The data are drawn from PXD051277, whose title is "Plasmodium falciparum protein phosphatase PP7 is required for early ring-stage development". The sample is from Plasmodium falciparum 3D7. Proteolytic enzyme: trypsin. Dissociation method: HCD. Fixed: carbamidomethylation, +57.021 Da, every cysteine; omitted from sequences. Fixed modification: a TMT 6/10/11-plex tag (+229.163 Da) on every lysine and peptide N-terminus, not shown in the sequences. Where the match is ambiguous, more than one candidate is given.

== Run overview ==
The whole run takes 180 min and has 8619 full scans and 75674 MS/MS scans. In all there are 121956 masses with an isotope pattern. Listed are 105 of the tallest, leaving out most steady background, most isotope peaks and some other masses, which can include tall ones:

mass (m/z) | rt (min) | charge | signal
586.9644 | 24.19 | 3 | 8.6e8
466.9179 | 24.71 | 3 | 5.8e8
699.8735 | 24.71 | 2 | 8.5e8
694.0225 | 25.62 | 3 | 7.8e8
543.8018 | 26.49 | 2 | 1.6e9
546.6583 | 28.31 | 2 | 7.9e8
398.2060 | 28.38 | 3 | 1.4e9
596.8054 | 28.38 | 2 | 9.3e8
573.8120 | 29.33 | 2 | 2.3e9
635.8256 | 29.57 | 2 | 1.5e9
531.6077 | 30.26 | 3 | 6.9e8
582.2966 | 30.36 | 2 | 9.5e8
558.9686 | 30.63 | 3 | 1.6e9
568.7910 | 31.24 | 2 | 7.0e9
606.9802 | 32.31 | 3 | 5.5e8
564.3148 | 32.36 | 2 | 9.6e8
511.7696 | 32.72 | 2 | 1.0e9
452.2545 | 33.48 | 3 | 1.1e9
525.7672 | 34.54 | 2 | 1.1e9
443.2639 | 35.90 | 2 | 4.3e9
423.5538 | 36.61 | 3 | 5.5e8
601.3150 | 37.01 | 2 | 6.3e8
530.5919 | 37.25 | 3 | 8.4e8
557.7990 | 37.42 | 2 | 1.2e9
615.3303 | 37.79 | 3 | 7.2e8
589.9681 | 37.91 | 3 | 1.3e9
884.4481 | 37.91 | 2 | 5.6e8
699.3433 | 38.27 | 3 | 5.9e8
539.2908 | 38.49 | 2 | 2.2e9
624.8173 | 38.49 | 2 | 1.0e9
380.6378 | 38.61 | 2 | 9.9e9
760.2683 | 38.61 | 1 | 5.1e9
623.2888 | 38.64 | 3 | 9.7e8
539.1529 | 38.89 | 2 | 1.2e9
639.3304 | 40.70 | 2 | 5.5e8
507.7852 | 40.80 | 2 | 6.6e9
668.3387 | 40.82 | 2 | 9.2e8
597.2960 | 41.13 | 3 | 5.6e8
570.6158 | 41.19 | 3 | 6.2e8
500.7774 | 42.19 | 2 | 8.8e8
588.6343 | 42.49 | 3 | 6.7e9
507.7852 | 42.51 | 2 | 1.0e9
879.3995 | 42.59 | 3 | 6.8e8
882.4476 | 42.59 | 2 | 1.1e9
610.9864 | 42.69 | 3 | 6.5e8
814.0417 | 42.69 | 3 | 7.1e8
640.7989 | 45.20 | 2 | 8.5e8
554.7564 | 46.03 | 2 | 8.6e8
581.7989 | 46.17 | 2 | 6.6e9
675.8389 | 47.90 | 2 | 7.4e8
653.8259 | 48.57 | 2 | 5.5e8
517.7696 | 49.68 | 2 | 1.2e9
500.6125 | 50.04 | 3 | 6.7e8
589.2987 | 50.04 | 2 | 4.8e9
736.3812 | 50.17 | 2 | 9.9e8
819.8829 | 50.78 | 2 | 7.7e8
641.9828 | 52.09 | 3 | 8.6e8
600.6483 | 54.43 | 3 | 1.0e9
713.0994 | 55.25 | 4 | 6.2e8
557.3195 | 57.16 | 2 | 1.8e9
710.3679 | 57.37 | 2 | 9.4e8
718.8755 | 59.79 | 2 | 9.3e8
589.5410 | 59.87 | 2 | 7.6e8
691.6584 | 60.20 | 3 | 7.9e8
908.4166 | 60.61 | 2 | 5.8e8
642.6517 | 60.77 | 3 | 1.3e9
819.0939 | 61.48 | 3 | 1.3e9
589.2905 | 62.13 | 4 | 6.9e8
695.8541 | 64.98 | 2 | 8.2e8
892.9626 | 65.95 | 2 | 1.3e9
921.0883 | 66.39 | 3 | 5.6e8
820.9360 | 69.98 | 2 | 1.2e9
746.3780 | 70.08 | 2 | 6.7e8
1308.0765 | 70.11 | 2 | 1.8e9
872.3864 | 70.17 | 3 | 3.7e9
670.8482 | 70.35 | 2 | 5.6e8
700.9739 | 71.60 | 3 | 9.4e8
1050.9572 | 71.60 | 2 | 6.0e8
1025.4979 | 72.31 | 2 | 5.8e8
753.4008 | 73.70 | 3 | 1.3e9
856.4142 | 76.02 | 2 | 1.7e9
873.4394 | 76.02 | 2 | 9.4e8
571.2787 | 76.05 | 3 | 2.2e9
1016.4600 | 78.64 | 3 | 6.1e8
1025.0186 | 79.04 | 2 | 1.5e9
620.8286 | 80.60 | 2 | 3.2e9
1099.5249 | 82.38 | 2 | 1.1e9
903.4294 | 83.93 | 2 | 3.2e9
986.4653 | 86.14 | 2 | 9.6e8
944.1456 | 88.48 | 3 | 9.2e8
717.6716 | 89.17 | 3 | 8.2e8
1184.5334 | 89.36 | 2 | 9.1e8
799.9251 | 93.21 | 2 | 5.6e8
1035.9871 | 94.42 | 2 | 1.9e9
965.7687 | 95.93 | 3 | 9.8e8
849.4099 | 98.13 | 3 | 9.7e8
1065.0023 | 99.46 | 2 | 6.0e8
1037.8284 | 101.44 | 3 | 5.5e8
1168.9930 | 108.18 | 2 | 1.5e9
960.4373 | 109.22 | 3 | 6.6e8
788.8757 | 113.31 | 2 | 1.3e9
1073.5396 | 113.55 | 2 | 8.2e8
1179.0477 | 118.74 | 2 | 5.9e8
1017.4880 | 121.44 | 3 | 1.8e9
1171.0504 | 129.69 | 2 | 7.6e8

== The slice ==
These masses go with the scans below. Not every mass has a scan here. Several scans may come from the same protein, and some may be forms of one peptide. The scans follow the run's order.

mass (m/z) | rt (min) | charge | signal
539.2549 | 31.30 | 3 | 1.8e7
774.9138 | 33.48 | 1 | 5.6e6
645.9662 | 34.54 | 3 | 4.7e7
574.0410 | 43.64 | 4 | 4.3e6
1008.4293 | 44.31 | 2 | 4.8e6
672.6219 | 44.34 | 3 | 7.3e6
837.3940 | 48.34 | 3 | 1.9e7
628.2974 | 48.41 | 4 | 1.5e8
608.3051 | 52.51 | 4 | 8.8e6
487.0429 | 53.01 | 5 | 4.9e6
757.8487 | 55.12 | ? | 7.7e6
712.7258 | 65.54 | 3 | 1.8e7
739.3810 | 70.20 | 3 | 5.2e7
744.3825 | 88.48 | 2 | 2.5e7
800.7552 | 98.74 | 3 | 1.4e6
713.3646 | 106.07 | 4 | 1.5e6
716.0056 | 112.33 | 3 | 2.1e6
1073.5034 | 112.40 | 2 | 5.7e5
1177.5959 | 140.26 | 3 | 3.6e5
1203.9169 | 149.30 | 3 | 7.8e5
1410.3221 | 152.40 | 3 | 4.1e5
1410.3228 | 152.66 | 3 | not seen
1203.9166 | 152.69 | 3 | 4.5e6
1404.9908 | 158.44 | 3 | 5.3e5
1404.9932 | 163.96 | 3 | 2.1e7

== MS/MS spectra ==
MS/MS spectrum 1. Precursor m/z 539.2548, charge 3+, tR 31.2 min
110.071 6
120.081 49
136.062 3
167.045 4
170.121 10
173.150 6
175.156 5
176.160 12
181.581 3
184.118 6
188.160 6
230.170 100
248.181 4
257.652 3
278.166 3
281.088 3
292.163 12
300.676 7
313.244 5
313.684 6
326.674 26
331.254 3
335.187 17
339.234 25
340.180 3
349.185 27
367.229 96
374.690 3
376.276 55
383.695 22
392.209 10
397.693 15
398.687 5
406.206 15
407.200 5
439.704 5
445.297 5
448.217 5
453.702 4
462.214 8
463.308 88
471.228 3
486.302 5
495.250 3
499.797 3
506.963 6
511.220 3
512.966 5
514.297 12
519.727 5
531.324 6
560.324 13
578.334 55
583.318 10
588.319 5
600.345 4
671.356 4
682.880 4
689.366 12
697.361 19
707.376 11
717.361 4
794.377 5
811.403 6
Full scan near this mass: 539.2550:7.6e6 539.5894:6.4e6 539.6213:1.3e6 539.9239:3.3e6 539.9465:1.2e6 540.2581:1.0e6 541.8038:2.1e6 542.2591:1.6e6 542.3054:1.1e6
Plausible peptides:
- HFS(ph)NNEDSK, very high
Source protein: Proteasome activator 28 subunit beta, putative (PF3D7_0907700, Q8I374)
Ions assigned:
  376.276 y1 +K
  463.308 y2 +S
  578.334 y3 +D
  707.376 y4 +E
  367.229 b1 +H
  184.118 b1++
  514.297 b2 +F
  257.652 b2++
  445.297 y2-H2O
  560.324 y3-H2O
  689.366 y4-H2O
  583.318 b3-H3PO4
  292.163 b3-H3PO4++
  697.361 b4-H3PO4
  349.185 b4-H3PO4++
  811.403 b5-H3PO4
  406.206 b5-H3PO4++
  339.234 a1
  486.302 a2
  110.071 H immonium
  120.081 F immonium
  230.170 intact tag

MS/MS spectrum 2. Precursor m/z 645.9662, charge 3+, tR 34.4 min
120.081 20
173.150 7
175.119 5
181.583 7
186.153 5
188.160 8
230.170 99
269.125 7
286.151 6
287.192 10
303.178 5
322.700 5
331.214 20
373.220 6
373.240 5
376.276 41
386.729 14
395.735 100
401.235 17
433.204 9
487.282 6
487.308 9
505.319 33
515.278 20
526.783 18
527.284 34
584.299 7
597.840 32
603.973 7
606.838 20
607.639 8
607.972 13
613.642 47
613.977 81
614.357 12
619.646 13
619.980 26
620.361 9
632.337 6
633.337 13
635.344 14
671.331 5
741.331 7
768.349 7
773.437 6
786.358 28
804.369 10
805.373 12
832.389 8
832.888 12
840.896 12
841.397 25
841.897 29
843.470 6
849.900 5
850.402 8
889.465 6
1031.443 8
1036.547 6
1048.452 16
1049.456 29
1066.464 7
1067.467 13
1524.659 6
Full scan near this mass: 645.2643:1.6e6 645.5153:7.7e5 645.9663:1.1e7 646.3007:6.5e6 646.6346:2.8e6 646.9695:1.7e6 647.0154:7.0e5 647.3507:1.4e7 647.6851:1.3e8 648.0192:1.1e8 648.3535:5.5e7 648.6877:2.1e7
Plausible peptides:
- GNNSS(ph)DFDEREK, low
- GNNS(ph)SDFDEREK, very low
Positional isomers that this scan does not fully resolve.
Source protein: Proteasome activator 28 subunit beta, putative (PF3D7_0907700, Q8I374)
Ions assigned (top candidate):
  376.276 y1 +K
  505.319 y2 +E
  331.214 y3++ +R
  395.735 y4++ +E
  526.783 y6++ +FD
  584.299 y7++ +D
  287.192 b1 +G
  401.235 b2 +N
  515.278 b3 +N
  487.308 y2-H2O
  322.700 y3-NH3++
  773.437 y4-NH3
  386.729 y4-H2O++
  671.331 b5-H3PO4
  786.358 b6-H3PO4
  1048.452 b8-H3PO4
  373.240 a2
  487.282 a3
  120.081 F immonium
  230.170 intact tag

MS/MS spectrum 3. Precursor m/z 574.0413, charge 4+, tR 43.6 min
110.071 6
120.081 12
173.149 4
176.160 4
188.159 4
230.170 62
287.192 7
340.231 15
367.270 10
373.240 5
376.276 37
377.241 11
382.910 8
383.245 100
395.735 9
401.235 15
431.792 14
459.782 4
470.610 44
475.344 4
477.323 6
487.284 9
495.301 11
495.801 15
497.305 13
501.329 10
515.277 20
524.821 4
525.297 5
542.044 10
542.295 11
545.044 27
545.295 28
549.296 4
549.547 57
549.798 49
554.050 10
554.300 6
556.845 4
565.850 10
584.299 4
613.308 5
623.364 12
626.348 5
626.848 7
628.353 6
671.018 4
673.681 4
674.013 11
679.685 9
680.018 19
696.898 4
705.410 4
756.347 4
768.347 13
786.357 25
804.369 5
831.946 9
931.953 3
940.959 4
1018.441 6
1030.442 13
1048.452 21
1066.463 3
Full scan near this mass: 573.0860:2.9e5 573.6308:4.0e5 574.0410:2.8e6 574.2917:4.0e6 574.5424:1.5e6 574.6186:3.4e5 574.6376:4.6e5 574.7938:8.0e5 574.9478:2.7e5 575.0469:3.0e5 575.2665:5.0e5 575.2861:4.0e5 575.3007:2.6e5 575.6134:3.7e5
Plausible peptides:
- GNNS(ph)SDFDEREKK, moderate
- GNNSS(ph)DFDEREKK, very low
Positional isomers that this scan does not fully resolve.
Source protein: Proteasome activator 28 subunit beta, putative (PF3D7_0907700, Q8I374)
Ions assigned (top candidate):
  376.276 y1 +K
  367.270 y2++ +K
  431.792 y3++ +E
  340.231 y4+++ +R
  383.245 y5+++ +E
  705.410 y7++ +FD
  470.610 y7+++
  287.192 b1 +G
  401.235 b2 +N
  515.277 b3 +N
  501.329 y4-NH3++
  565.850 y5-NH3++
  623.364 y6-NH3++
  696.898 y7-NH3++
  584.299 b4-H3PO4
  786.357 b6-H3PO4
  1048.452 b8-H3PO4
  373.240 a2
  487.284 a3
  549.547 prec-H3PO4++++
  120.081 F immonium
  230.170 intact tag
  549.798 prec-H3PO4++++ iso1

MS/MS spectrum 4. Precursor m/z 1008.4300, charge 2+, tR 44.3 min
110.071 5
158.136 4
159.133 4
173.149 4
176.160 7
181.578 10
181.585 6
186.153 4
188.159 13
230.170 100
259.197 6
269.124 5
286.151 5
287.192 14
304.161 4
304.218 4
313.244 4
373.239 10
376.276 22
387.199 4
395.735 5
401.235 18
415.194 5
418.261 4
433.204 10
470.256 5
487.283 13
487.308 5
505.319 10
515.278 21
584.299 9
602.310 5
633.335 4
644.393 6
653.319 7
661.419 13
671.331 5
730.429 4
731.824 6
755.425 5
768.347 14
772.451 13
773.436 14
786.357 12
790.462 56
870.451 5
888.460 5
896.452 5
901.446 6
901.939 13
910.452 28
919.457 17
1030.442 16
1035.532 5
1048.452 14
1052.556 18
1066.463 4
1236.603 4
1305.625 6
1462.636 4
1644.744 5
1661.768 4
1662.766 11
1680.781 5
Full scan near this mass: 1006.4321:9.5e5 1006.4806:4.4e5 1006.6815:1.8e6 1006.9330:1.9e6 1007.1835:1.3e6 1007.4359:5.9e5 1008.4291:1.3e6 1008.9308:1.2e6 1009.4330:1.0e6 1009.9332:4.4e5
Plausible peptides:
- GNNS(ph)S(ph)DFDEREK, very high
Source protein: Proteasome activator 28 subunit beta, putative (PF3D7_0907700, Q8I374)
Ions assigned:
  376.276 y1 +K
  505.319 y2 +E
  661.419 y3 +R
  790.462 y4 +E
  1052.556 y6 +FD
  584.299 y7++ +D
  287.192 b1 +G
  401.235 b2 +N
  515.278 b3 +N
  487.308 y2-H2O
  644.393 y3-NH3
  772.451 y4-H2O
  773.436 y4-NH3
  888.460 y5-NH3
  1035.532 y6-NH3
  1236.603 y8-H3PO4
  259.197 a1
  373.239 a2
  487.283 a3
  415.194 int(ERE)
  230.170 intact tag

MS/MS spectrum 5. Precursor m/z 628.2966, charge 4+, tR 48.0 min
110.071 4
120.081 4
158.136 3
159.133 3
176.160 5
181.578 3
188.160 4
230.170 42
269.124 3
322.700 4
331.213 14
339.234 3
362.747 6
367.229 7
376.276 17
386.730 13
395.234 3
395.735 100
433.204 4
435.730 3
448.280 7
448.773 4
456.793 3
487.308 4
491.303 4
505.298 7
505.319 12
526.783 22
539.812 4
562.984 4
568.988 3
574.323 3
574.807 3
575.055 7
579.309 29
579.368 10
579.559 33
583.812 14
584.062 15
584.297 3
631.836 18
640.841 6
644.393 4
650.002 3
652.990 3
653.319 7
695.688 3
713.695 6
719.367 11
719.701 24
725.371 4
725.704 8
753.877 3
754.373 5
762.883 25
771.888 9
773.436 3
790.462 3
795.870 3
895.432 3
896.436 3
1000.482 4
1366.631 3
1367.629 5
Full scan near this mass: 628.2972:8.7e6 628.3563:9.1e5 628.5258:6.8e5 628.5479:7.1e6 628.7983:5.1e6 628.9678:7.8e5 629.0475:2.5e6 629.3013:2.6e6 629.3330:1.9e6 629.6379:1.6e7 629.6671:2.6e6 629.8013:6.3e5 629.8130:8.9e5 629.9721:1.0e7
Relative to scan 4, the neutral mass is about 494.31 Da heavier. Recurring here: that scan's y1, y2, y4 and y7++.
Plausible peptides:
- HKGNNS(ph)S(ph)DFDEREK, very high
Source protein: Proteasome activator 28 subunit beta, putative (PF3D7_0907700, Q8I374)
Ions assigned:
  376.276 y1 +K
  505.319 y2 +E
  331.213 y3++ +R
  790.462 y4 +E
  395.735 y4++
  526.783 y6++ +FD
  584.297 y7++ +D
  367.229 b1 +H
  362.747 b2++ +K
  448.280 b4++ +GN
  505.298 b5++ +N
  487.308 y2-H2O
  644.393 y3-NH3
  322.700 y3-NH3++
  773.436 y4-NH3
  386.730 y4-H2O++
  539.812 b6-H3PO4++
  339.234 a1
  110.071 H immonium
  120.081 F immonium
  230.170 intact tag

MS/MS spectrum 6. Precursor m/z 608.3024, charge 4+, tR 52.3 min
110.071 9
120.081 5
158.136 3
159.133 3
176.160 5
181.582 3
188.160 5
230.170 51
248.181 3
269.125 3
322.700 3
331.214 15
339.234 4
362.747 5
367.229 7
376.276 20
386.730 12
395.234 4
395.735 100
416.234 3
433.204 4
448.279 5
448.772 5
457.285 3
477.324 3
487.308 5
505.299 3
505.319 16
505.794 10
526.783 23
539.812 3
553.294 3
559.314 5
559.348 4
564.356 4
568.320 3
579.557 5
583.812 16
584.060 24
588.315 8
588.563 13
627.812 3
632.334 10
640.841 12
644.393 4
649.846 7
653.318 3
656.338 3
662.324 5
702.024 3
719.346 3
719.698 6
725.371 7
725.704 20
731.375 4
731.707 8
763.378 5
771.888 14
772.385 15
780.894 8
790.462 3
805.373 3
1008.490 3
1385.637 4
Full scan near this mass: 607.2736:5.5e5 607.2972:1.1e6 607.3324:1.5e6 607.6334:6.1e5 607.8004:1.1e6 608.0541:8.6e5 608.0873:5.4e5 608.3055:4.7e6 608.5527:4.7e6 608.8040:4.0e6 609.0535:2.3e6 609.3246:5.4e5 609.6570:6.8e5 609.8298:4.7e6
Against scan 5, the neutral mass is about 79.98 Da lighter. Recurring here: scan 5's b4++, b5++, y1, y2, y3++, y4, y4++ and y6++.
Plausible peptides:
- HKGNNS(ph)SDFDEREK, high
Source protein: Proteasome activator 28 subunit beta, putative (PF3D7_0907700, Q8I374)
Ions assigned:
  376.276 y1 +K
  505.319 y2 +E
  331.214 y3++ +R
  790.462 y4 +E
  395.735 y4++
  526.783 y6++ +FD
  627.812 y8++ +SD
  367.229 b1 +H
  362.747 b2++ +K
  448.279 b4++ +GN
  505.299 b5++ +N
  487.308 y2-H2O
  644.393 y3-NH3
  322.700 y3-NH3++
  386.730 y4-H2O++
  662.324 y9-H3PO4++
  719.346 y10-H3PO4++
  539.812 b6-H3PO4++
  640.841 b8-H3PO4++
  771.888 b10-H3PO4++
  339.234 a1
  583.812 prec-H3PO4++++
  110.071 H immonium
  120.081 F immonium
  230.170 intact tag
  584.060 prec-H3PO4++++ iso1
  772.385 b10-H3PO4++ iso1

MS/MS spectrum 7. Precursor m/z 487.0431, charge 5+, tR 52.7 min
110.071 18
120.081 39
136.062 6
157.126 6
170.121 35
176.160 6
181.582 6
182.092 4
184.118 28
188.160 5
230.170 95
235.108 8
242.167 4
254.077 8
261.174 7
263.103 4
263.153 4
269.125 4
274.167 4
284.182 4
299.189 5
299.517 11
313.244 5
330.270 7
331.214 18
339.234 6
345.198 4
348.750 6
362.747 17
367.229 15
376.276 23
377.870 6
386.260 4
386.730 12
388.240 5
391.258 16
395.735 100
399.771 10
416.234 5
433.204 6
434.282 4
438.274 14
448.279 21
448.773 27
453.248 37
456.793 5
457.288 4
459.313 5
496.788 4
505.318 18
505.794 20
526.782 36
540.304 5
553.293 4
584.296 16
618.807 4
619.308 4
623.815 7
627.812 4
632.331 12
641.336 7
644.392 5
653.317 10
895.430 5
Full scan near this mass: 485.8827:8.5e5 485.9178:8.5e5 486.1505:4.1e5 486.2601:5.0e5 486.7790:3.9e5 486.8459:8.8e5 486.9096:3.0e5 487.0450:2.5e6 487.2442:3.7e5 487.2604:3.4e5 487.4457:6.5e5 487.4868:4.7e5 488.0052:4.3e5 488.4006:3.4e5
Relative to scan 6, this peptide measures about 1.00 Da heavier. Shared peaks include scan 6's b2++, b4++, y1, y2, y3++, y4++, y6++ and y8++. Moved by the same mass, divided by the ion's charge: that scan's b5++ to 505.794.
Plausible peptides:
- HKGNN(deam)S(ph)SDFDEREK, low
- HKGN(deam)NS(ph)SDFDEREK, very low
Source protein: Proteasome activator 28 subunit beta, putative (PF3D7_0907700, Q8I374)
Ions assigned (top candidate):
  376.276 y1 +K
  505.318 y2 +E
  331.214 y3++ +R
  395.735 y4++ +E
  453.248 y5++ +D
  526.782 y6++ +F
  584.296 y7++ +D
  627.812 y8++ +S
  367.229 b1 +H
  184.118 b1++
  362.747 b2++ +K
  242.167 b2+++
  391.258 b3++ +G
  261.174 b3+++
  448.279 b4++ +N
  299.189 b4+++
  505.794 b5++ +N(deam)
  644.392 y3-NH3
  386.730 y4-H2O++
  618.807 y8-H2O++
  496.788 b5-H2O++
  540.304 b6-H3PO4++
  641.336 b8-H3PO4++
  339.234 a1
  235.108 int(DF-CO)
  263.103 int(DF)
  110.071 H immonium
  120.081 F immonium
  230.170 intact tag
  619.308 y8-H2O++ iso1

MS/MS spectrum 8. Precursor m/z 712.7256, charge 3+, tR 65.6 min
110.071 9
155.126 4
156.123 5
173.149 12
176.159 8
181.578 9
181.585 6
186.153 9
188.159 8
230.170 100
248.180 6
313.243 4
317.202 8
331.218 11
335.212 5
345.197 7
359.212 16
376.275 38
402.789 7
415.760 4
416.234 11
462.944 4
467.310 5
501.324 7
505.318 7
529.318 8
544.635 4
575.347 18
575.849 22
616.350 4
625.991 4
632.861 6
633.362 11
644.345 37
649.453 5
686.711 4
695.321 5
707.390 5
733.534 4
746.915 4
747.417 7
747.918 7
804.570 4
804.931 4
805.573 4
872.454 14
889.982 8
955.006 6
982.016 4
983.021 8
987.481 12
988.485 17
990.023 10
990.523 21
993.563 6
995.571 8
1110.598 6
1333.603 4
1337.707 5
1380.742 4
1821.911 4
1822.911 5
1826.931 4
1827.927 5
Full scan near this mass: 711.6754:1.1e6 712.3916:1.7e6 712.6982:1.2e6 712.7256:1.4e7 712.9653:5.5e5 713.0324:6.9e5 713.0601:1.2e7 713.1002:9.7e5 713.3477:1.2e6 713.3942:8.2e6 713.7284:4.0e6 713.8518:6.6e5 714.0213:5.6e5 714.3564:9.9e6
Plausible peptides:
- EGLDIDDSEEAKK, very high
Source protein: Heat shock protein 90 (PF3D7_0708400, Q8IC05)
Ions assigned:
  376.275 y1 +K
  733.534 y2 +K
  804.570 y3 +A
  402.789 y3++
  467.310 y4++ +E
  575.347 y6++ +SE
  632.861 y7++ +D
  746.915 y9++ +ID
  359.212 b1 +E
  416.234 b2 +G
  529.318 b3 +L
  644.345 b4 +D
  872.454 b6 +ID
  987.481 b7 +D
  331.218 a1
  501.324 a3
  616.350 a4
  230.170 intact tag
  575.849 y6++ iso1
  805.573 y3 iso1

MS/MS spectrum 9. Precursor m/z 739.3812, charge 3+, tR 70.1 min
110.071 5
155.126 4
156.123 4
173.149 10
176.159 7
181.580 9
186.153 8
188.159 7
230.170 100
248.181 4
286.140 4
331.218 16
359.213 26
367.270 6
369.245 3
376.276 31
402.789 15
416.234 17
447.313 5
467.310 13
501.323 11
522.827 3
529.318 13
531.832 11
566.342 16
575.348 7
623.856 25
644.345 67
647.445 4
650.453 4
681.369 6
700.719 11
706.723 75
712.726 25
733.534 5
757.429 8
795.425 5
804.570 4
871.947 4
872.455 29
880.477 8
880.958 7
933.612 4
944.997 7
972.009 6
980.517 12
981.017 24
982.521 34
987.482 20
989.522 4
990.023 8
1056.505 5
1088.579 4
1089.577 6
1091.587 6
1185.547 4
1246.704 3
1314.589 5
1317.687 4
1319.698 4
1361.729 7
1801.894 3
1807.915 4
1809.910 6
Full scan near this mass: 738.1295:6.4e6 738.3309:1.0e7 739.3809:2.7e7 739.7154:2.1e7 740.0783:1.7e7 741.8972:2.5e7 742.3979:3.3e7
Compared with scan 8, the neutral mass is about 79.97 Da heavier. The peaks in common include scan 8's b4, b6, b7, y1, y2, y3, y3++ and y4++.
Plausible peptides:
- EGLDIDDS(ph)EEAKK, very high
Source protein: Heat shock protein 90 (PF3D7_0708400, Q8IC05)
Ions assigned:
  376.276 y1 +K
  733.534 y2 +K
  367.270 y2++
  804.570 y3 +A
  402.789 y3++
  933.612 y4 +E
  467.310 y4++
  531.832 y5++ +E
  359.213 b1 +E
  416.234 b2 +G
  529.318 b3 +L
  644.345 b4 +D
  757.429 b5 +I
  872.455 b6 +D
  987.482 b7 +D
  522.827 y5-H2O++
  566.342 y6-H3PO4++
  1246.704 y7-H3PO4
  623.856 y7-H3PO4++
  1361.729 y8-H3PO4
  681.369 y8-H3PO4++
  795.425 y10-H3PO4++
  880.477 y12-H3PO4++
  1056.505 b8-H3PO4
  1185.547 b9-H3PO4
  1314.589 b10-H3PO4
  871.947 b12-H3PO4++
  331.218 a1
  501.323 a3
  706.723 prec-H3PO4+++
  286.140 int(GLD)
  230.170 intact tag

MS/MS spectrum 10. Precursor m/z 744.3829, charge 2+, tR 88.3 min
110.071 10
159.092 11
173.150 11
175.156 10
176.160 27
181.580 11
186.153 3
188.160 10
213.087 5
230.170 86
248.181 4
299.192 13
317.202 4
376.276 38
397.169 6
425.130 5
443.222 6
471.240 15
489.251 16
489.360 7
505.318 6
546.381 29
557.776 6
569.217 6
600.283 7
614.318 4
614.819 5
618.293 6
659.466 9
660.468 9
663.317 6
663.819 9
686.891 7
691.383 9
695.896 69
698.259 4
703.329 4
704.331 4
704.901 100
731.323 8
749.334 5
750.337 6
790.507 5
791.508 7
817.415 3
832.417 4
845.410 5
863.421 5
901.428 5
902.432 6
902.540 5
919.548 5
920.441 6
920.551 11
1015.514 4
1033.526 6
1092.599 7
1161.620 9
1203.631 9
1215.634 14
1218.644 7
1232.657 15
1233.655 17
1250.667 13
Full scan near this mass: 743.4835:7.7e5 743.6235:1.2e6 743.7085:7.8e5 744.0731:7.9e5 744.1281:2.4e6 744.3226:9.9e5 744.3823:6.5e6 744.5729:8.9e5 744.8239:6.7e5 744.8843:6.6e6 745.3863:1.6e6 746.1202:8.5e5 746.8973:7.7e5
Plausible peptides:
- S(ph)GDEMIGLK, very high
Source protein: Heat shock protein 90 (PF3D7_0708400, Q8IC05)
Ions assigned:
  376.276 y1 +K
  489.360 y2 +L
  546.381 y3 +G
  659.466 y4 +I
  790.507 y5 +M
  919.548 y6 +E
  397.169 b1 +S(ph)
  569.217 b3 +GD
  698.259 b4 +E
  471.240 b3-H3PO4
  600.283 b4-H3PO4
  731.323 b5-H3PO4
  901.428 b7-H3PO4
  230.170 intact tag

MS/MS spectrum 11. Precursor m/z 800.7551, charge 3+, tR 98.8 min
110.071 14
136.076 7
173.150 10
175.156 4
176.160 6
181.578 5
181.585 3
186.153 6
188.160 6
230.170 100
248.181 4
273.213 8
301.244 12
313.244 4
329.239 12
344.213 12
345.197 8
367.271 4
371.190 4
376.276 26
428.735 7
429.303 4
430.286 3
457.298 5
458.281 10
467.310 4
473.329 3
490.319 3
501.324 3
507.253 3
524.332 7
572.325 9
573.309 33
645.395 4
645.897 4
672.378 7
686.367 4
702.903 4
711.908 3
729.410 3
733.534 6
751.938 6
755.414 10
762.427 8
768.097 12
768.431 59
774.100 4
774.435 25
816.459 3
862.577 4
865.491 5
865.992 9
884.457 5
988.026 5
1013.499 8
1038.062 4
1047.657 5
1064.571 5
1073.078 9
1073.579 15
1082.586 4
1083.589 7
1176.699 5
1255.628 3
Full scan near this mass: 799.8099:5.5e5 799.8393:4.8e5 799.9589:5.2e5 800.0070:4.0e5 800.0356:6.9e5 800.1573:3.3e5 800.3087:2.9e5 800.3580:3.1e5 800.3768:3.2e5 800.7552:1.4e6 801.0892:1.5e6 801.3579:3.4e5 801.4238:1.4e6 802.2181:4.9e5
Plausible peptides:
- VEDVT(ph)EELENAEKK, very high
Source protein: Heat shock protein 90 (PF3D7_0708400, Q8IC05)
Ions assigned:
  376.276 y1 +K
  733.534 y2 +K
  367.271 y2++
  862.577 y3 +E
  467.310 y4++ +A
  1047.657 y5 +N
  524.332 y5++
  1176.699 y6 +E
  645.395 y7++ +L
  774.435 y9++ +EE
  329.239 b1 +V
  458.281 b2 +E
  573.309 b3 +D
  672.378 b4 +V
  865.491 y11-H3PO4++
  755.414 b5-H3PO4
  884.457 b6-H3PO4
  1013.499 b7-H3PO4
  1255.628 b9-H3PO4
  301.244 a1
  430.286 a2
  768.097 prec-H3PO4+++
  230.170 intact tag
  645.897 y7++ iso1
  865.992 y11-H3PO4++ iso1

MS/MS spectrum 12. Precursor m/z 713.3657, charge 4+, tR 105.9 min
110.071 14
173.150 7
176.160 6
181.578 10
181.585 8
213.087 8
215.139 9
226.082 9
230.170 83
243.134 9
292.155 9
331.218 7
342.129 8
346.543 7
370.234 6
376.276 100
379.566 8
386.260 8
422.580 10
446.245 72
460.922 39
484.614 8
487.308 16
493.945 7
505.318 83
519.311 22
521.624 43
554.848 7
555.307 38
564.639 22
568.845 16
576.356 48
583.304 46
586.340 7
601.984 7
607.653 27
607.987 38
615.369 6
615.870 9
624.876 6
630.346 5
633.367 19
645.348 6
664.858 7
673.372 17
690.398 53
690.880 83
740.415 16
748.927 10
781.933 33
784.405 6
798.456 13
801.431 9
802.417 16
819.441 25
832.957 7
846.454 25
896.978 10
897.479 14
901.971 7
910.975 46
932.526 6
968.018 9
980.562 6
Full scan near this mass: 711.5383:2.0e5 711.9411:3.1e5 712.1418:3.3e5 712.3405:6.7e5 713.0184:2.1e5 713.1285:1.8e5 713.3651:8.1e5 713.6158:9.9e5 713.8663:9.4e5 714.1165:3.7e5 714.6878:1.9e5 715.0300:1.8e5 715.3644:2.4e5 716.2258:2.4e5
Plausible peptides:
- TDHPKVEDVT(ph)EELENAEK, very high
Source protein: Heat shock protein 90 (PF3D7_0708400, Q8IC05)
Ions assigned:
  376.276 y1 +K
  505.318 y2 +E
  576.356 y3 +A
  690.398 y4 +N
  819.441 y5 +E
  932.526 y6 +L
  331.218 b1 +T
  446.245 b2 +D
  583.304 b3 +H
  292.155 b3++
  519.311 b5++ +PK
  346.543 b5+++
  568.845 b6++ +V
  379.566 b6+++
  633.367 b7++ +E
  422.580 b7+++
  690.880 b8++ +D
  460.922 b8+++
  740.415 b9++ +V
  493.945 b9+++
  487.308 y2-H2O
  673.372 y4-NH3
  801.431 y5-H2O
  781.933 b10-H3PO4++
  846.454 b11-H3PO4++
  910.975 b12-H3PO4++
  555.307 a3
  215.139 int(EL-CO)
  243.134 int(EL)
  798.456 int(PKVED)
  110.071 H immonium
  230.170 intact tag

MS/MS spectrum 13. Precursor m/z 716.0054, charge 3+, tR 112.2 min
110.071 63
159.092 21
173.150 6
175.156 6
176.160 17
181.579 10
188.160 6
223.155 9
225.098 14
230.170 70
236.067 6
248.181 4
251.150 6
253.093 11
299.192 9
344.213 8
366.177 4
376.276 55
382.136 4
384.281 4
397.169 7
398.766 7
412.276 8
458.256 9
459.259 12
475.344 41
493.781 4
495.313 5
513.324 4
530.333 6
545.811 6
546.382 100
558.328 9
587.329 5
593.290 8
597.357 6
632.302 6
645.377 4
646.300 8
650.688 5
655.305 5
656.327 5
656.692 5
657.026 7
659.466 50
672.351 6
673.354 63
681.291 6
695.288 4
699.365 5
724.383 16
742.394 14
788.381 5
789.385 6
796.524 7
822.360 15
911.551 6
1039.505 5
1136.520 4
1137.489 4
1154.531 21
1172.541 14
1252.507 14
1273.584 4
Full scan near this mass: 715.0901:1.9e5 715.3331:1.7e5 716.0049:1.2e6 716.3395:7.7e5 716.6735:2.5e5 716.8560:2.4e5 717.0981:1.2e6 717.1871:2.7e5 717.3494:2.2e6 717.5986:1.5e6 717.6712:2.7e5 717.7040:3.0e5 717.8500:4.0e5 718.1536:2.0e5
Plausible peptides:
- S(ph)LT(ph)NDWEDHLAVK, very high
Source protein: Heat shock protein 90 (PF3D7_0708400, Q8IC05)
Ions assigned:
  376.276 y1 +K
  475.344 y2 +V
  546.382 y3 +A
  659.466 y4 +L
  796.524 y5 +H
  398.766 y5++
  911.551 y6 +D
  397.169 b1 +S(ph)
  412.276 b2-H3PO4
  593.290 b3-H3PO4
  822.360 b5-H3PO4
  1137.489 b7-H3PO4
  1252.507 b8-H3PO4
  695.288 b9-H3PO4++
  223.155 int(HL-CO)
  225.098 int(DH-CO)
  251.150 int(HL)
  253.093 int(DH)
  366.177 int(DHL)
  382.136 int(EDH)
  110.071 H immonium
  159.092 W immonium
  230.170 intact tag

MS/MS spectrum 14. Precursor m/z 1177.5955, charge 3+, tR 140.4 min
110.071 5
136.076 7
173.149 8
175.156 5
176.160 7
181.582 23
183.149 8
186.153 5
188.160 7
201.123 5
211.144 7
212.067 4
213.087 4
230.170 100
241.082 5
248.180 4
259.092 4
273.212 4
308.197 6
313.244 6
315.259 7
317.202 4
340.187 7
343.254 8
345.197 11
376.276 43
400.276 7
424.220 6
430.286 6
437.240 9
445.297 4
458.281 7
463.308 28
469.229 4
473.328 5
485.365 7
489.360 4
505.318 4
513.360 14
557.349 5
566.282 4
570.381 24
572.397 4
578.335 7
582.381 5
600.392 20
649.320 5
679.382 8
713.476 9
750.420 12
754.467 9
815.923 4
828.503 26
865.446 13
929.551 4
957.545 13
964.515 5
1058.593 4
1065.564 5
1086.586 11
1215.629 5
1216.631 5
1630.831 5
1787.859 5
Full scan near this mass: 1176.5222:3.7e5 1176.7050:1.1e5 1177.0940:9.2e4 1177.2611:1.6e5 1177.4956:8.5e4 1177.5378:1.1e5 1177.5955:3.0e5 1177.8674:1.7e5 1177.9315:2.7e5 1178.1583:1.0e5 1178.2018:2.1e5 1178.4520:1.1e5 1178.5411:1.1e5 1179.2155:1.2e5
Plausible peptides:
- LGLSIDEEENNDIDLPPLEETVDATDSK selected as M+1, high
- LGLSIDEEENN(deam)DIDLPPLEETVDATDSK, very low
Either deamidation, or the instrument picked a heavier isotope.
Source protein: Heat shock protein 90 (PF3D7_0708400, Q8IC05)
Ions assigned (top candidate):
  376.276 y1 +K
  463.308 y2 +S
  578.335 y3 +D
  679.382 y4 +T
  750.420 y5 +A
  865.446 y6 +D
  964.515 y7 +V
  1065.564 y8 +T
  1630.831 y13
  815.923 y13++
  343.254 b1 +L
  400.276 b2 +G
  513.360 b3 +L
  600.392 b4 +S
  713.476 b5 +I
  828.503 b6 +D
  957.545 b7 +E
  1086.586 b8 +E
  1215.629 b9 +E
  445.297 y2-H2O
  424.220 y6-H2O++
  582.381 b4-H2O
  315.259 a1
  485.365 a3
  572.397 a4
  929.551 a7
  1058.593 a8
  183.149 int(LP-CO)
  201.123 int(LS)
  211.144 int(LP)
  241.082 int(EE-H2O)
  259.092 int(EE)
  308.197 int(LPP)
  340.187 int(PLE)
  437.240 int(PPLE)
  469.229 int(PLEE)
  566.282 int(PPLEE)
  230.170 intact tag
  1216.631 b9 iso1

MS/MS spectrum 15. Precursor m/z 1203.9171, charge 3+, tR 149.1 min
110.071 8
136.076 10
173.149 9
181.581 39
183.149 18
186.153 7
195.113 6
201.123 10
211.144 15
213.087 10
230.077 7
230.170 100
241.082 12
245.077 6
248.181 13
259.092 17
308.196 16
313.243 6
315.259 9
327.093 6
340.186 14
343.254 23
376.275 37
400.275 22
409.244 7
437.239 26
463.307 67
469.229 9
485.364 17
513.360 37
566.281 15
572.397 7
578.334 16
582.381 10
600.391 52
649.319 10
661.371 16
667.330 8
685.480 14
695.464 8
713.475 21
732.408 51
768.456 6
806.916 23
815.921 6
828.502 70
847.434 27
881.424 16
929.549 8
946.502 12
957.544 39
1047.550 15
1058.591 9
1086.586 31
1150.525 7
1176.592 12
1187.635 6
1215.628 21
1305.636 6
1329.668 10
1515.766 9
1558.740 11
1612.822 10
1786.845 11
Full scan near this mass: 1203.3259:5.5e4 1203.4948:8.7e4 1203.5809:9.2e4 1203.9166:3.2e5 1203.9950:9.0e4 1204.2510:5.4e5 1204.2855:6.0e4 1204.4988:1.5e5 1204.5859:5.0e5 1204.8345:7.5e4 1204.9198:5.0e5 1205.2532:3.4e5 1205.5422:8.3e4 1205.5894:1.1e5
Plausible peptides:
- LGLSIDEEENNDIDLPPLEETVDAT(ph)DSK, very high
Source protein: Heat shock protein 90 (PF3D7_0708400, Q8IC05)
Ions assigned:
  376.275 y1 +K
  463.307 y2 +S
  578.334 y3 +D
  343.254 b1 +L
  400.275 b2 +G
  513.360 b3 +L
  600.391 b4 +S
  713.475 b5 +I
  828.502 b6 +D
  957.544 b7 +E
  1086.586 b8 +E
  1215.628 b9 +E
  1329.668 b10 +N
  1558.740 b12 +ND
  1786.845 b14 +ID
  661.371 y4-H3PO4
  732.408 y5-H3PO4
  847.434 y6-H3PO4
  946.502 y7-H3PO4
  1047.550 y8-H3PO4
  1176.592 y9-H3PO4
  1305.636 y10-H3PO4
  1515.766 y12-H3PO4
  1612.822 y13-H3PO4
  806.916 y13-H3PO4++
  582.381 b4-H2O
  695.464 b5-H2O
  315.259 a1
  485.364 a3
  572.397 a4
  685.480 a5
  929.549 a7
  1058.591 a8
  1187.635 a9
  183.149 int(LP-CO)
  195.113 int(PP)
  201.123 int(LS)
  211.144 int(LP)
  230.077 int(ND)
  241.082 int(EE-H2O)
  245.077 int(DE)
  259.092 int(EE)
  308.196 int(LPP)
  340.186 int(PLE)
  437.239 int(PPLE)
  469.229 int(PLEE)
  566.281 int(PPLEE)
  667.330 int(PPLEET)
  230.170 intact tag

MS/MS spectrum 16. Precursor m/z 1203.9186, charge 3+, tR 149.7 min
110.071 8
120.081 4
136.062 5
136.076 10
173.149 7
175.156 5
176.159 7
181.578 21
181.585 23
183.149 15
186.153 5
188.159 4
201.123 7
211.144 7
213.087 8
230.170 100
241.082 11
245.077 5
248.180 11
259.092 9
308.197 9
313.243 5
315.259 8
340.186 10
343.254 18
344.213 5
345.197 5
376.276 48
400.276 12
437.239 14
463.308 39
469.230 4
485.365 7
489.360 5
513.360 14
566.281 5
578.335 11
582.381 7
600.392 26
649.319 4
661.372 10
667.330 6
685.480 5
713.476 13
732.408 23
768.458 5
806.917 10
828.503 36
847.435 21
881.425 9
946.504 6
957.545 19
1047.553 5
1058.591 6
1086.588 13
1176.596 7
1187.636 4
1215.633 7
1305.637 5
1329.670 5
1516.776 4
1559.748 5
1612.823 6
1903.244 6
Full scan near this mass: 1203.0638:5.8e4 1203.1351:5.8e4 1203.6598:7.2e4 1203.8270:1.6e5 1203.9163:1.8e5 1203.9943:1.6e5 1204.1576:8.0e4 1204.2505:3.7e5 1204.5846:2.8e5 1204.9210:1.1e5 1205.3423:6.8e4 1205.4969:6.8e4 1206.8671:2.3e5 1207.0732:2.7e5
The same precursor as scan 15. The peaks in common include that scan's b6, b7, b8, b9, b10, y1, y2 and y3.
Plausible peptides:
- LGLSIDEEENNDIDLPPLEETVDAT(ph)DSK, very high
Source protein: Heat shock protein 90 (PF3D7_0708400, Q8IC05)
Ions assigned:
  376.276 y1 +K
  463.308 y2 +S
  578.335 y3 +D
  343.254 b1 +L
  400.276 b2 +G
  513.360 b3 +L
  600.392 b4 +S
  713.476 b5 +I
  828.503 b6 +D
  957.545 b7 +E
  1086.588 b8 +E
  1215.633 b9 +E
  1329.670 b10 +N
  661.372 y4-H3PO4
  732.408 y5-H3PO4
  847.435 y6-H3PO4
  946.504 y7-H3PO4
  1047.553 y8-H3PO4
  1176.596 y9-H3PO4
  1305.637 y10-H3PO4
  1612.823 y13-H3PO4
  806.917 y13-H3PO4++
  582.381 b4-H2O
  315.259 a1
  485.365 a3
  685.480 a5
  1058.591 a8
  1187.636 a9
  183.149 int(LP-CO)
  201.123 int(LS)
  211.144 int(LP)
  241.082 int(EE-H2O)
  245.077 int(DE)
  259.092 int(EE)
  308.197 int(LPP)
  340.186 int(PLE)
  437.239 int(PPLE)
  469.230 int(PLEE)
  566.281 int(PPLEE)
  667.330 int(PPLEET)
  230.170 intact tag

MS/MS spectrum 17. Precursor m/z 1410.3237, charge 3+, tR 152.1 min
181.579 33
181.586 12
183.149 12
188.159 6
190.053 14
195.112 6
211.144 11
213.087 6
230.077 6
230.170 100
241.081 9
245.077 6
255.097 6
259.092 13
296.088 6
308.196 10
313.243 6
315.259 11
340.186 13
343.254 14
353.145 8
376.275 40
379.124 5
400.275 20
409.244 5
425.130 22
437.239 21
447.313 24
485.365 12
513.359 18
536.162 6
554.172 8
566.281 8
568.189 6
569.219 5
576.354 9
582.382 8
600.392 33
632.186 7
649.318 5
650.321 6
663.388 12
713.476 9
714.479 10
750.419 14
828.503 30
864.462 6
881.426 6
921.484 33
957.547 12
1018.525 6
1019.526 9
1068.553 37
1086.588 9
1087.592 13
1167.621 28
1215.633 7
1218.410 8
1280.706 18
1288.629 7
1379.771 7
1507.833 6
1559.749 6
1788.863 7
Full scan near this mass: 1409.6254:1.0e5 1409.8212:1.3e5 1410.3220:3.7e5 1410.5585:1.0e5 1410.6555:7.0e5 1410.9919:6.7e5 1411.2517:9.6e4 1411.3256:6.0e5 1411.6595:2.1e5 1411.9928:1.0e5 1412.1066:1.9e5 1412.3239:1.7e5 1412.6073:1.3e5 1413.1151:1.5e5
Plausible peptides:
- LGLSIDEEENNDIDLPPLEETVDATDS(ph)KM(ox)EEVD, low
- LGLSIDEEENNDIDLPPLEETVDAT(ph)DSKM(ox)EEVD, very low
- LGLSIDEEENNDIDLPPLEET(ph)VDATDSKM(ox)EEVD, very low
Positional isomers that this scan does not fully resolve.
Source protein: Heat shock protein 90 (PF3D7_0708400, Q8IC05)
Ions assigned (top candidate):
  343.254 b1 +L
  400.275 b2 +G
  513.359 b3 +L
  600.392 b4 +S
  713.476 b5 +I
  828.503 b6 +D
  957.547 b7 +E
  1086.588 b8 +E
  1215.633 b9 +E
  582.382 b4-H2O
  315.259 a1
  485.365 a3
  308.196 int(LPP)
  340.186 int(PLE)
  437.239 int(PPLE)
  566.281 int(PPLEE)
  230.170 intact tag

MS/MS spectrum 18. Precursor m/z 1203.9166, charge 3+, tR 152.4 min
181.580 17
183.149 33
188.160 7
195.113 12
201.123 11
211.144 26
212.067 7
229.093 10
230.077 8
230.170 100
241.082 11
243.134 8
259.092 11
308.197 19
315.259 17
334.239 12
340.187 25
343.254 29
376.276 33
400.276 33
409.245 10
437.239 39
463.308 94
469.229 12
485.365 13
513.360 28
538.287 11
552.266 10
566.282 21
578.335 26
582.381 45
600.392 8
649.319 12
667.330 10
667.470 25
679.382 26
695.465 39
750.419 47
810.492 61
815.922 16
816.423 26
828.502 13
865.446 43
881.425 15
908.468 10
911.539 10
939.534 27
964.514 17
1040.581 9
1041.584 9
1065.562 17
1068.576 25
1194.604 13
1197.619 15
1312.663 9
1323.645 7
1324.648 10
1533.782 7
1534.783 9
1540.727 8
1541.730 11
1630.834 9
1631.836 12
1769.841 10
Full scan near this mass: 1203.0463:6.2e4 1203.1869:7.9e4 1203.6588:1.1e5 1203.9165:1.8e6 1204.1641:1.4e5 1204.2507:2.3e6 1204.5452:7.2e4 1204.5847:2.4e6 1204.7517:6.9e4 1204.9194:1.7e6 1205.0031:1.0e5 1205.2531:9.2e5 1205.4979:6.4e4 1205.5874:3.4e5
The same precursor as scan 15, but 3 min later. A modification may sit on another residue here, which would move the fragments between the two sites. Recurring here: scan 15's b1, b2, b3, y1, y2 and y3.
Plausible peptides:
- LGLS(ph)IDEEENNDIDLPPLEETVDATDSK, very high
Source protein: Heat shock protein 90 (PF3D7_0708400, Q8IC05)
Ions assigned:
  376.276 y1 +K
  463.308 y2 +S
  578.335 y3 +D
  679.382 y4 +T
  750.419 y5 +A
  865.446 y6 +D
  964.514 y7 +V
  1065.562 y8 +T
  1194.604 y9 +E
  1323.645 y10 +E
  1533.782 y12 +PL
  1630.834 y13 +P
  815.922 y13++
  343.254 b1 +L
  400.276 b2 +G
  513.360 b3 +L
  908.468 b6 +S(ph)ID
  582.381 b4-H3PO4
  695.465 b5-H3PO4
  810.492 b6-H3PO4
  939.534 b7-H3PO4
  1068.576 b8-H3PO4
  1197.619 b9-H3PO4
  1540.727 b12-H3PO4
  315.259 a1
  485.365 a3
  183.149 int(LP-CO)
  195.113 int(PP)
  201.123 int(TV)
  211.144 int(LP)
  229.093 int(NN)
  230.077 int(ND)
  241.082 int(EE-H2O)
  243.134 int(LE)
  259.092 int(EE)
  308.197 int(LPP)
  340.187 int(PLE)
  437.239 int(PPLE)
  469.229 int(PLEE)
  566.282 int(PPLEE)
  667.330 int(PPLEET)
  230.170 intact tag
  816.423 y13++ iso1
  1324.648 y10 iso1
  1534.783 y12 iso1
  1541.730 b12-H3PO4 iso1
  1631.836 y13 iso1

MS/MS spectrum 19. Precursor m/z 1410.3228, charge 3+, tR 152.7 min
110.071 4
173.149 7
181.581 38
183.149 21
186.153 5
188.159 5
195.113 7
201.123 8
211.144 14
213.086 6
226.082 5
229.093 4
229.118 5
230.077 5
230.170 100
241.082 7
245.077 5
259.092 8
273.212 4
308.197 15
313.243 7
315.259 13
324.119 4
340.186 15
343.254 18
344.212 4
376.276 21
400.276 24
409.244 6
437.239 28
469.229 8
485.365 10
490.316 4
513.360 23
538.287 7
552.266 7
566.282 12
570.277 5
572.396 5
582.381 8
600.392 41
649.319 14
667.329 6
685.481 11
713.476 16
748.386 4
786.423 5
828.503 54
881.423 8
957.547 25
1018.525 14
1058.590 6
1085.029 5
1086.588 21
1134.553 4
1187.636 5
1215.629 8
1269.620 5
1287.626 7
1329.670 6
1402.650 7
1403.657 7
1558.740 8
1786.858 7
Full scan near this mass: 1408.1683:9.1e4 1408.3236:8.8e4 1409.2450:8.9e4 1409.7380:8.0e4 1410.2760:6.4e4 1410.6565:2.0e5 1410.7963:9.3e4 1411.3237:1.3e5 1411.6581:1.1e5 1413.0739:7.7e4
Plausible peptides:
- LGLSIDEEENNDIDLPPLEETVDATDS(ph)KM(ox)EEVD, low
- LGLSIDEEENNDIDLPPLEETVDAT(ph)DSKM(ox)EEVD, very low
- LGLSIDEEENNDIDLPPLEET(ph)VDATDSKM(ox)EEVD, very low
Positional isomers that this scan does not fully resolve.
Source protein: Heat shock protein 90 (PF3D7_0708400, Q8IC05)
Ions assigned (top candidate):
  343.254 b1 +L
  400.276 b2 +G
  513.360 b3 +L
  600.392 b4 +S
  713.476 b5 +I
  828.503 b6 +D
  957.547 b7 +E
  1086.588 b8 +E
  1215.629 b9 +E
  1329.670 b10 +N
  1558.740 b12 +ND
  1786.858 b14 +ID
  582.381 b4-H2O
  315.259 a1
  485.365 a3
  572.396 a4
  685.481 a5
  1058.590 a8
  1187.636 a9
  308.197 int(LPP)
  340.186 int(PLE)
  437.239 int(PPLE)
  469.229 int(PLEE)
  566.282 int(PPLEE)
  570.277 int(PLEET)
  667.329 int(PPLEET)
  230.170 intact tag

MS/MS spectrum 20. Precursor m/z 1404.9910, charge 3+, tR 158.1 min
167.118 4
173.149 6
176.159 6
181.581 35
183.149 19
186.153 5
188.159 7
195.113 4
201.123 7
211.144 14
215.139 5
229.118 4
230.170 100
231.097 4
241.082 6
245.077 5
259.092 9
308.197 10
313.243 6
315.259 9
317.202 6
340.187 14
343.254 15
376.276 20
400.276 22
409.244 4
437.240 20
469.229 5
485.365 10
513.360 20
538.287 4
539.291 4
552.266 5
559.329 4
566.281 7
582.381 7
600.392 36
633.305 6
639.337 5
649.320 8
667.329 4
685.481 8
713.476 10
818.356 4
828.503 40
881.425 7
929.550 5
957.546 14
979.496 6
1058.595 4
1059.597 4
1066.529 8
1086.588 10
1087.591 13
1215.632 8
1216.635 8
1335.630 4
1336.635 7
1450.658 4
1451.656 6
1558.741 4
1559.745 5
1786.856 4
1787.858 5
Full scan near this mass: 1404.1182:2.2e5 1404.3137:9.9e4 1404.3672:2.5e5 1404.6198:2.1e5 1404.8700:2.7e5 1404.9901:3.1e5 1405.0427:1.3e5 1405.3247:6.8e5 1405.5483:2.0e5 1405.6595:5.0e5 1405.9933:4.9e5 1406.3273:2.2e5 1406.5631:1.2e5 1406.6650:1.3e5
Compared with scan 16, the neutral mass is about 603.22 Da heavier. Recurring here: that scan's b2, b3, b4, b5, b6, b7, b8 and b9. Moved by the same mass: that scan's y1 to 979.496 (y6 here), y2 to 1066.529 (y7 here).
Plausible peptides:
- LGLSIDEEENNDIDLPPLEETVDAT(ph)DSKMEEVD, high
- LGLSIDEEENNDIDLPPLEETVDATDS(ph)KMEEVD, very low
Positional isomers that this scan does not fully resolve.
Source protein: Heat shock protein 90 (PF3D7_0708400, Q8IC05)
Ions assigned (top candidate):
  979.496 y6
  1066.529 y7 +S
  343.254 b1 +L
  400.276 b2 +G
  513.360 b3 +L
  600.392 b4 +S
  713.476 b5 +I
  828.503 b6 +D
  957.546 b7 +E
  1086.588 b8 +E
  1215.632 b9 +E
  1558.741 b12 +NND
  1786.856 b14 +ID
  1335.630 y10-H3PO4
  1450.658 y11-H3PO4
  1336.635 y22-H3PO4++
  582.381 b4-H2O
  1787.858 b28-NH3++
  315.259 a1
  485.365 a3
  685.481 a5
  929.550 a7
  1058.595 a8
  308.197 int(LPP)
  340.187 int(PLE)
  437.240 int(PPLE)
  469.229 int(PLEE)
  566.281 int(PPLEE)
  667.329 int(PPLEET)
  230.170 intact tag
  1059.597 a8 iso1
  1087.591 b8 iso1
  1216.635 b9 iso1
  1451.656 y11-H3PO4 iso1
  1559.745 b12 iso1

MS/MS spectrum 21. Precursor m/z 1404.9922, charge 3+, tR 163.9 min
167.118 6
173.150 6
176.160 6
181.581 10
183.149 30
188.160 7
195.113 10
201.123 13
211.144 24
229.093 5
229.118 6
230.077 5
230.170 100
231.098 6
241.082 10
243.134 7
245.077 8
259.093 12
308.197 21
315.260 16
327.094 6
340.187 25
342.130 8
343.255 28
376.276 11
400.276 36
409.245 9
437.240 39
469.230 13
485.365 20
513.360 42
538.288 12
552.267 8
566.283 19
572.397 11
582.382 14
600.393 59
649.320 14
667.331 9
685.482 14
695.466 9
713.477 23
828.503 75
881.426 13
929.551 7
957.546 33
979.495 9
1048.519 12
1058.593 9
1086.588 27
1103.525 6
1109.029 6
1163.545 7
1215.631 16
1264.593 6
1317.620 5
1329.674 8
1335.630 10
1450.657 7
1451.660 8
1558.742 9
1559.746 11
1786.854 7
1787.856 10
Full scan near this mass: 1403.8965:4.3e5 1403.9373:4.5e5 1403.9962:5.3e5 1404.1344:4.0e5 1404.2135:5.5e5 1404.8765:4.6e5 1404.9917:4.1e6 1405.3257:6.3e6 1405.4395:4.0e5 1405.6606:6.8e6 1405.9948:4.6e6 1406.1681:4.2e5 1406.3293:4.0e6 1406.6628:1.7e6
Same precursor as scan 20, but 6 min later. A modification may sit on another residue here, which would move the fragments between the two sites. Recurring here: that scan's b5, b6, b7, b8, b9, b12, b14 and y6.
Plausible peptides:
- LGLSIDEEENNDIDLPPLEETVDATDS(ph)KMEEVD, very high
Source protein: Heat shock protein 90 (PF3D7_0708400, Q8IC05)
Ions assigned:
  979.495 y6
  343.255 b1 +L
  400.276 b2 +G
  513.360 b3 +L
  600.393 b4 +S
  713.477 b5 +I
  828.503 b6 +D
  957.546 b7 +E
  1086.588 b8 +E
  1215.631 b9 +E
  1329.674 b10 +N
  1558.742 b12 +ND
  1786.854 b14 +ID
  1048.519 y7-H3PO4
  1163.545 y8-H3PO4
  1264.593 y9-H3PO4
  1335.630 y10-H3PO4
  1450.657 y11-H3PO4
  582.382 b4-H2O
  695.466 b5-H2O
  1787.856 b28-NH3++
  315.260 a1
  485.365 a3
  572.397 a4
  685.482 a5
  929.551 a7
  1058.593 a8
  167.118 int(PP-CO)
  183.149 int(LP-CO)
  195.113 int(PP)
  201.123 int(LS)
  211.144 int(LP)
  229.093 int(NN)
  229.118 int(ID)
  230.077 int(ND)
  231.098 int(ET)
  241.082 int(EE-H2O)
  243.134 int(LE)
  245.077 int(DE)
  259.093 int(EE)
  308.197 int(LPP)
  340.187 int(PLE)
  437.240 int(PPLE)
  469.230 int(PLEE)
  566.283 int(PPLEE)
  667.331 int(PPLEET)
  230.170 intact tag
  1451.660 y11-H3PO4 iso1
  1559.746 b12 iso1

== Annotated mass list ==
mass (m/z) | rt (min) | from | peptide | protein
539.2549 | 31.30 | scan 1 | HFS(ph)NNEDSK | Proteasome activator 28 subunit beta, putative (Q8I374)
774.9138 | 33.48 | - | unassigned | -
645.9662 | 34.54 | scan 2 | GNNSS(ph)DFDEREK (site uncertain) | Proteasome activator 28 subunit beta, putative (Q8I374)
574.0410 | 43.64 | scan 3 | GNNS(ph)SDFDEREKK (site uncertain) | Proteasome activator 28 subunit beta, putative (Q8I374)
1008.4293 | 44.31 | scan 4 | GNNS(ph)S(ph)DFDEREK | Proteasome activator 28 subunit beta, putative (Q8I374)
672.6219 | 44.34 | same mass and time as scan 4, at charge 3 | GNNS(ph)S(ph)DFDEREK | Proteasome activator 28 subunit beta, putative (Q8I374)
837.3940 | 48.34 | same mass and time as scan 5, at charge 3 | HKGNNS(ph)S(ph)DFDEREK | Proteasome activator 28 subunit beta, putative (Q8I374)
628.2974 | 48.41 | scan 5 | HKGNNS(ph)S(ph)DFDEREK | Proteasome activator 28 subunit beta, putative (Q8I374)
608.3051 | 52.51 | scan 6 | HKGNNS(ph)SDFDEREK | Proteasome activator 28 subunit beta, putative (Q8I374)
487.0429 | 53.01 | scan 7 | HKGNN(deam)S(ph)SDFDEREK (uncertain) | Proteasome activator 28 subunit beta, putative (Q8I374)
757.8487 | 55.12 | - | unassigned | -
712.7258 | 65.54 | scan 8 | EGLDIDDSEEAKK | Heat shock protein 90 (Q8IC05)
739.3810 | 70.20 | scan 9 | EGLDIDDS(ph)EEAKK | Heat shock protein 90 (Q8IC05)
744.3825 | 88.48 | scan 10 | S(ph)GDEMIGLK | Heat shock protein 90 (Q8IC05)
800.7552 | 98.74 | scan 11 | VEDVT(ph)EELENAEKK | Heat shock protein 90 (Q8IC05)
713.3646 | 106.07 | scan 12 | TDHPKVEDVT(ph)EELENAEK | Heat shock protein 90 (Q8IC05)
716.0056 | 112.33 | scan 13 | S(ph)LT(ph)NDWEDHLAVK | Heat shock protein 90 (Q8IC05)
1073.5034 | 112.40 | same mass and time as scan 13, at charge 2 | S(ph)LT(ph)NDWEDHLAVK | Heat shock protein 90 (Q8IC05)
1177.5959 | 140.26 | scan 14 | LGLSIDEEENNDIDLPPLEETVDATDSK selected as M+1 | Heat shock protein 90 (Q8IC05)
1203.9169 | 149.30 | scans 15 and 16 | LGLSIDEEENNDIDLPPLEETVDAT(ph)DSK | Heat shock protein 90 (Q8IC05)
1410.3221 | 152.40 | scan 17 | LGLSIDEEENNDIDLPPLEETVDATDS(ph)KM(ox)EEVD (site uncertain) | Heat shock protein 90 (Q8IC05)
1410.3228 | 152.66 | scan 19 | LGLSIDEEENNDIDLPPLEETVDATDS(ph)KM(ox)EEVD (site uncertain) | Heat shock protein 90 (Q8IC05)
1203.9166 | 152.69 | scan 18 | LGLS(ph)IDEEENNDIDLPPLEETVDATDSK | Heat shock protein 90 (Q8IC05)
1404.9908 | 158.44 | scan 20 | LGLSIDEEENNDIDLPPLEETVDAT(ph)DSKMEEVD (site uncertain) | Heat shock protein 90 (Q8IC05)
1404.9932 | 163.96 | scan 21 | LGLSIDEEENNDIDLPPLEETVDATDS(ph)KMEEVD | Heat shock protein 90 (Q8IC05)

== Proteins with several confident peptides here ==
- Scans 1, 2, 3, 4, 5, 6 and 7: 4 peptides of Proteasome activator 28 subunit beta, putative (PF3D7_0907700, Q8I374). These scans cover residues 87-101 and 111-119 of its 279 residues.
- Scans 8, 9, 10, 11, 12, 13, 14, 15, 16, 17, 18, 19, 20 and 21: 7 peptides of Heat shock protein 90 (PF3D7_0708400, Q8IC05). These scans cover residues 272-290, 334-346, 489-497, 566-578 and 713-745 of its 745 residues.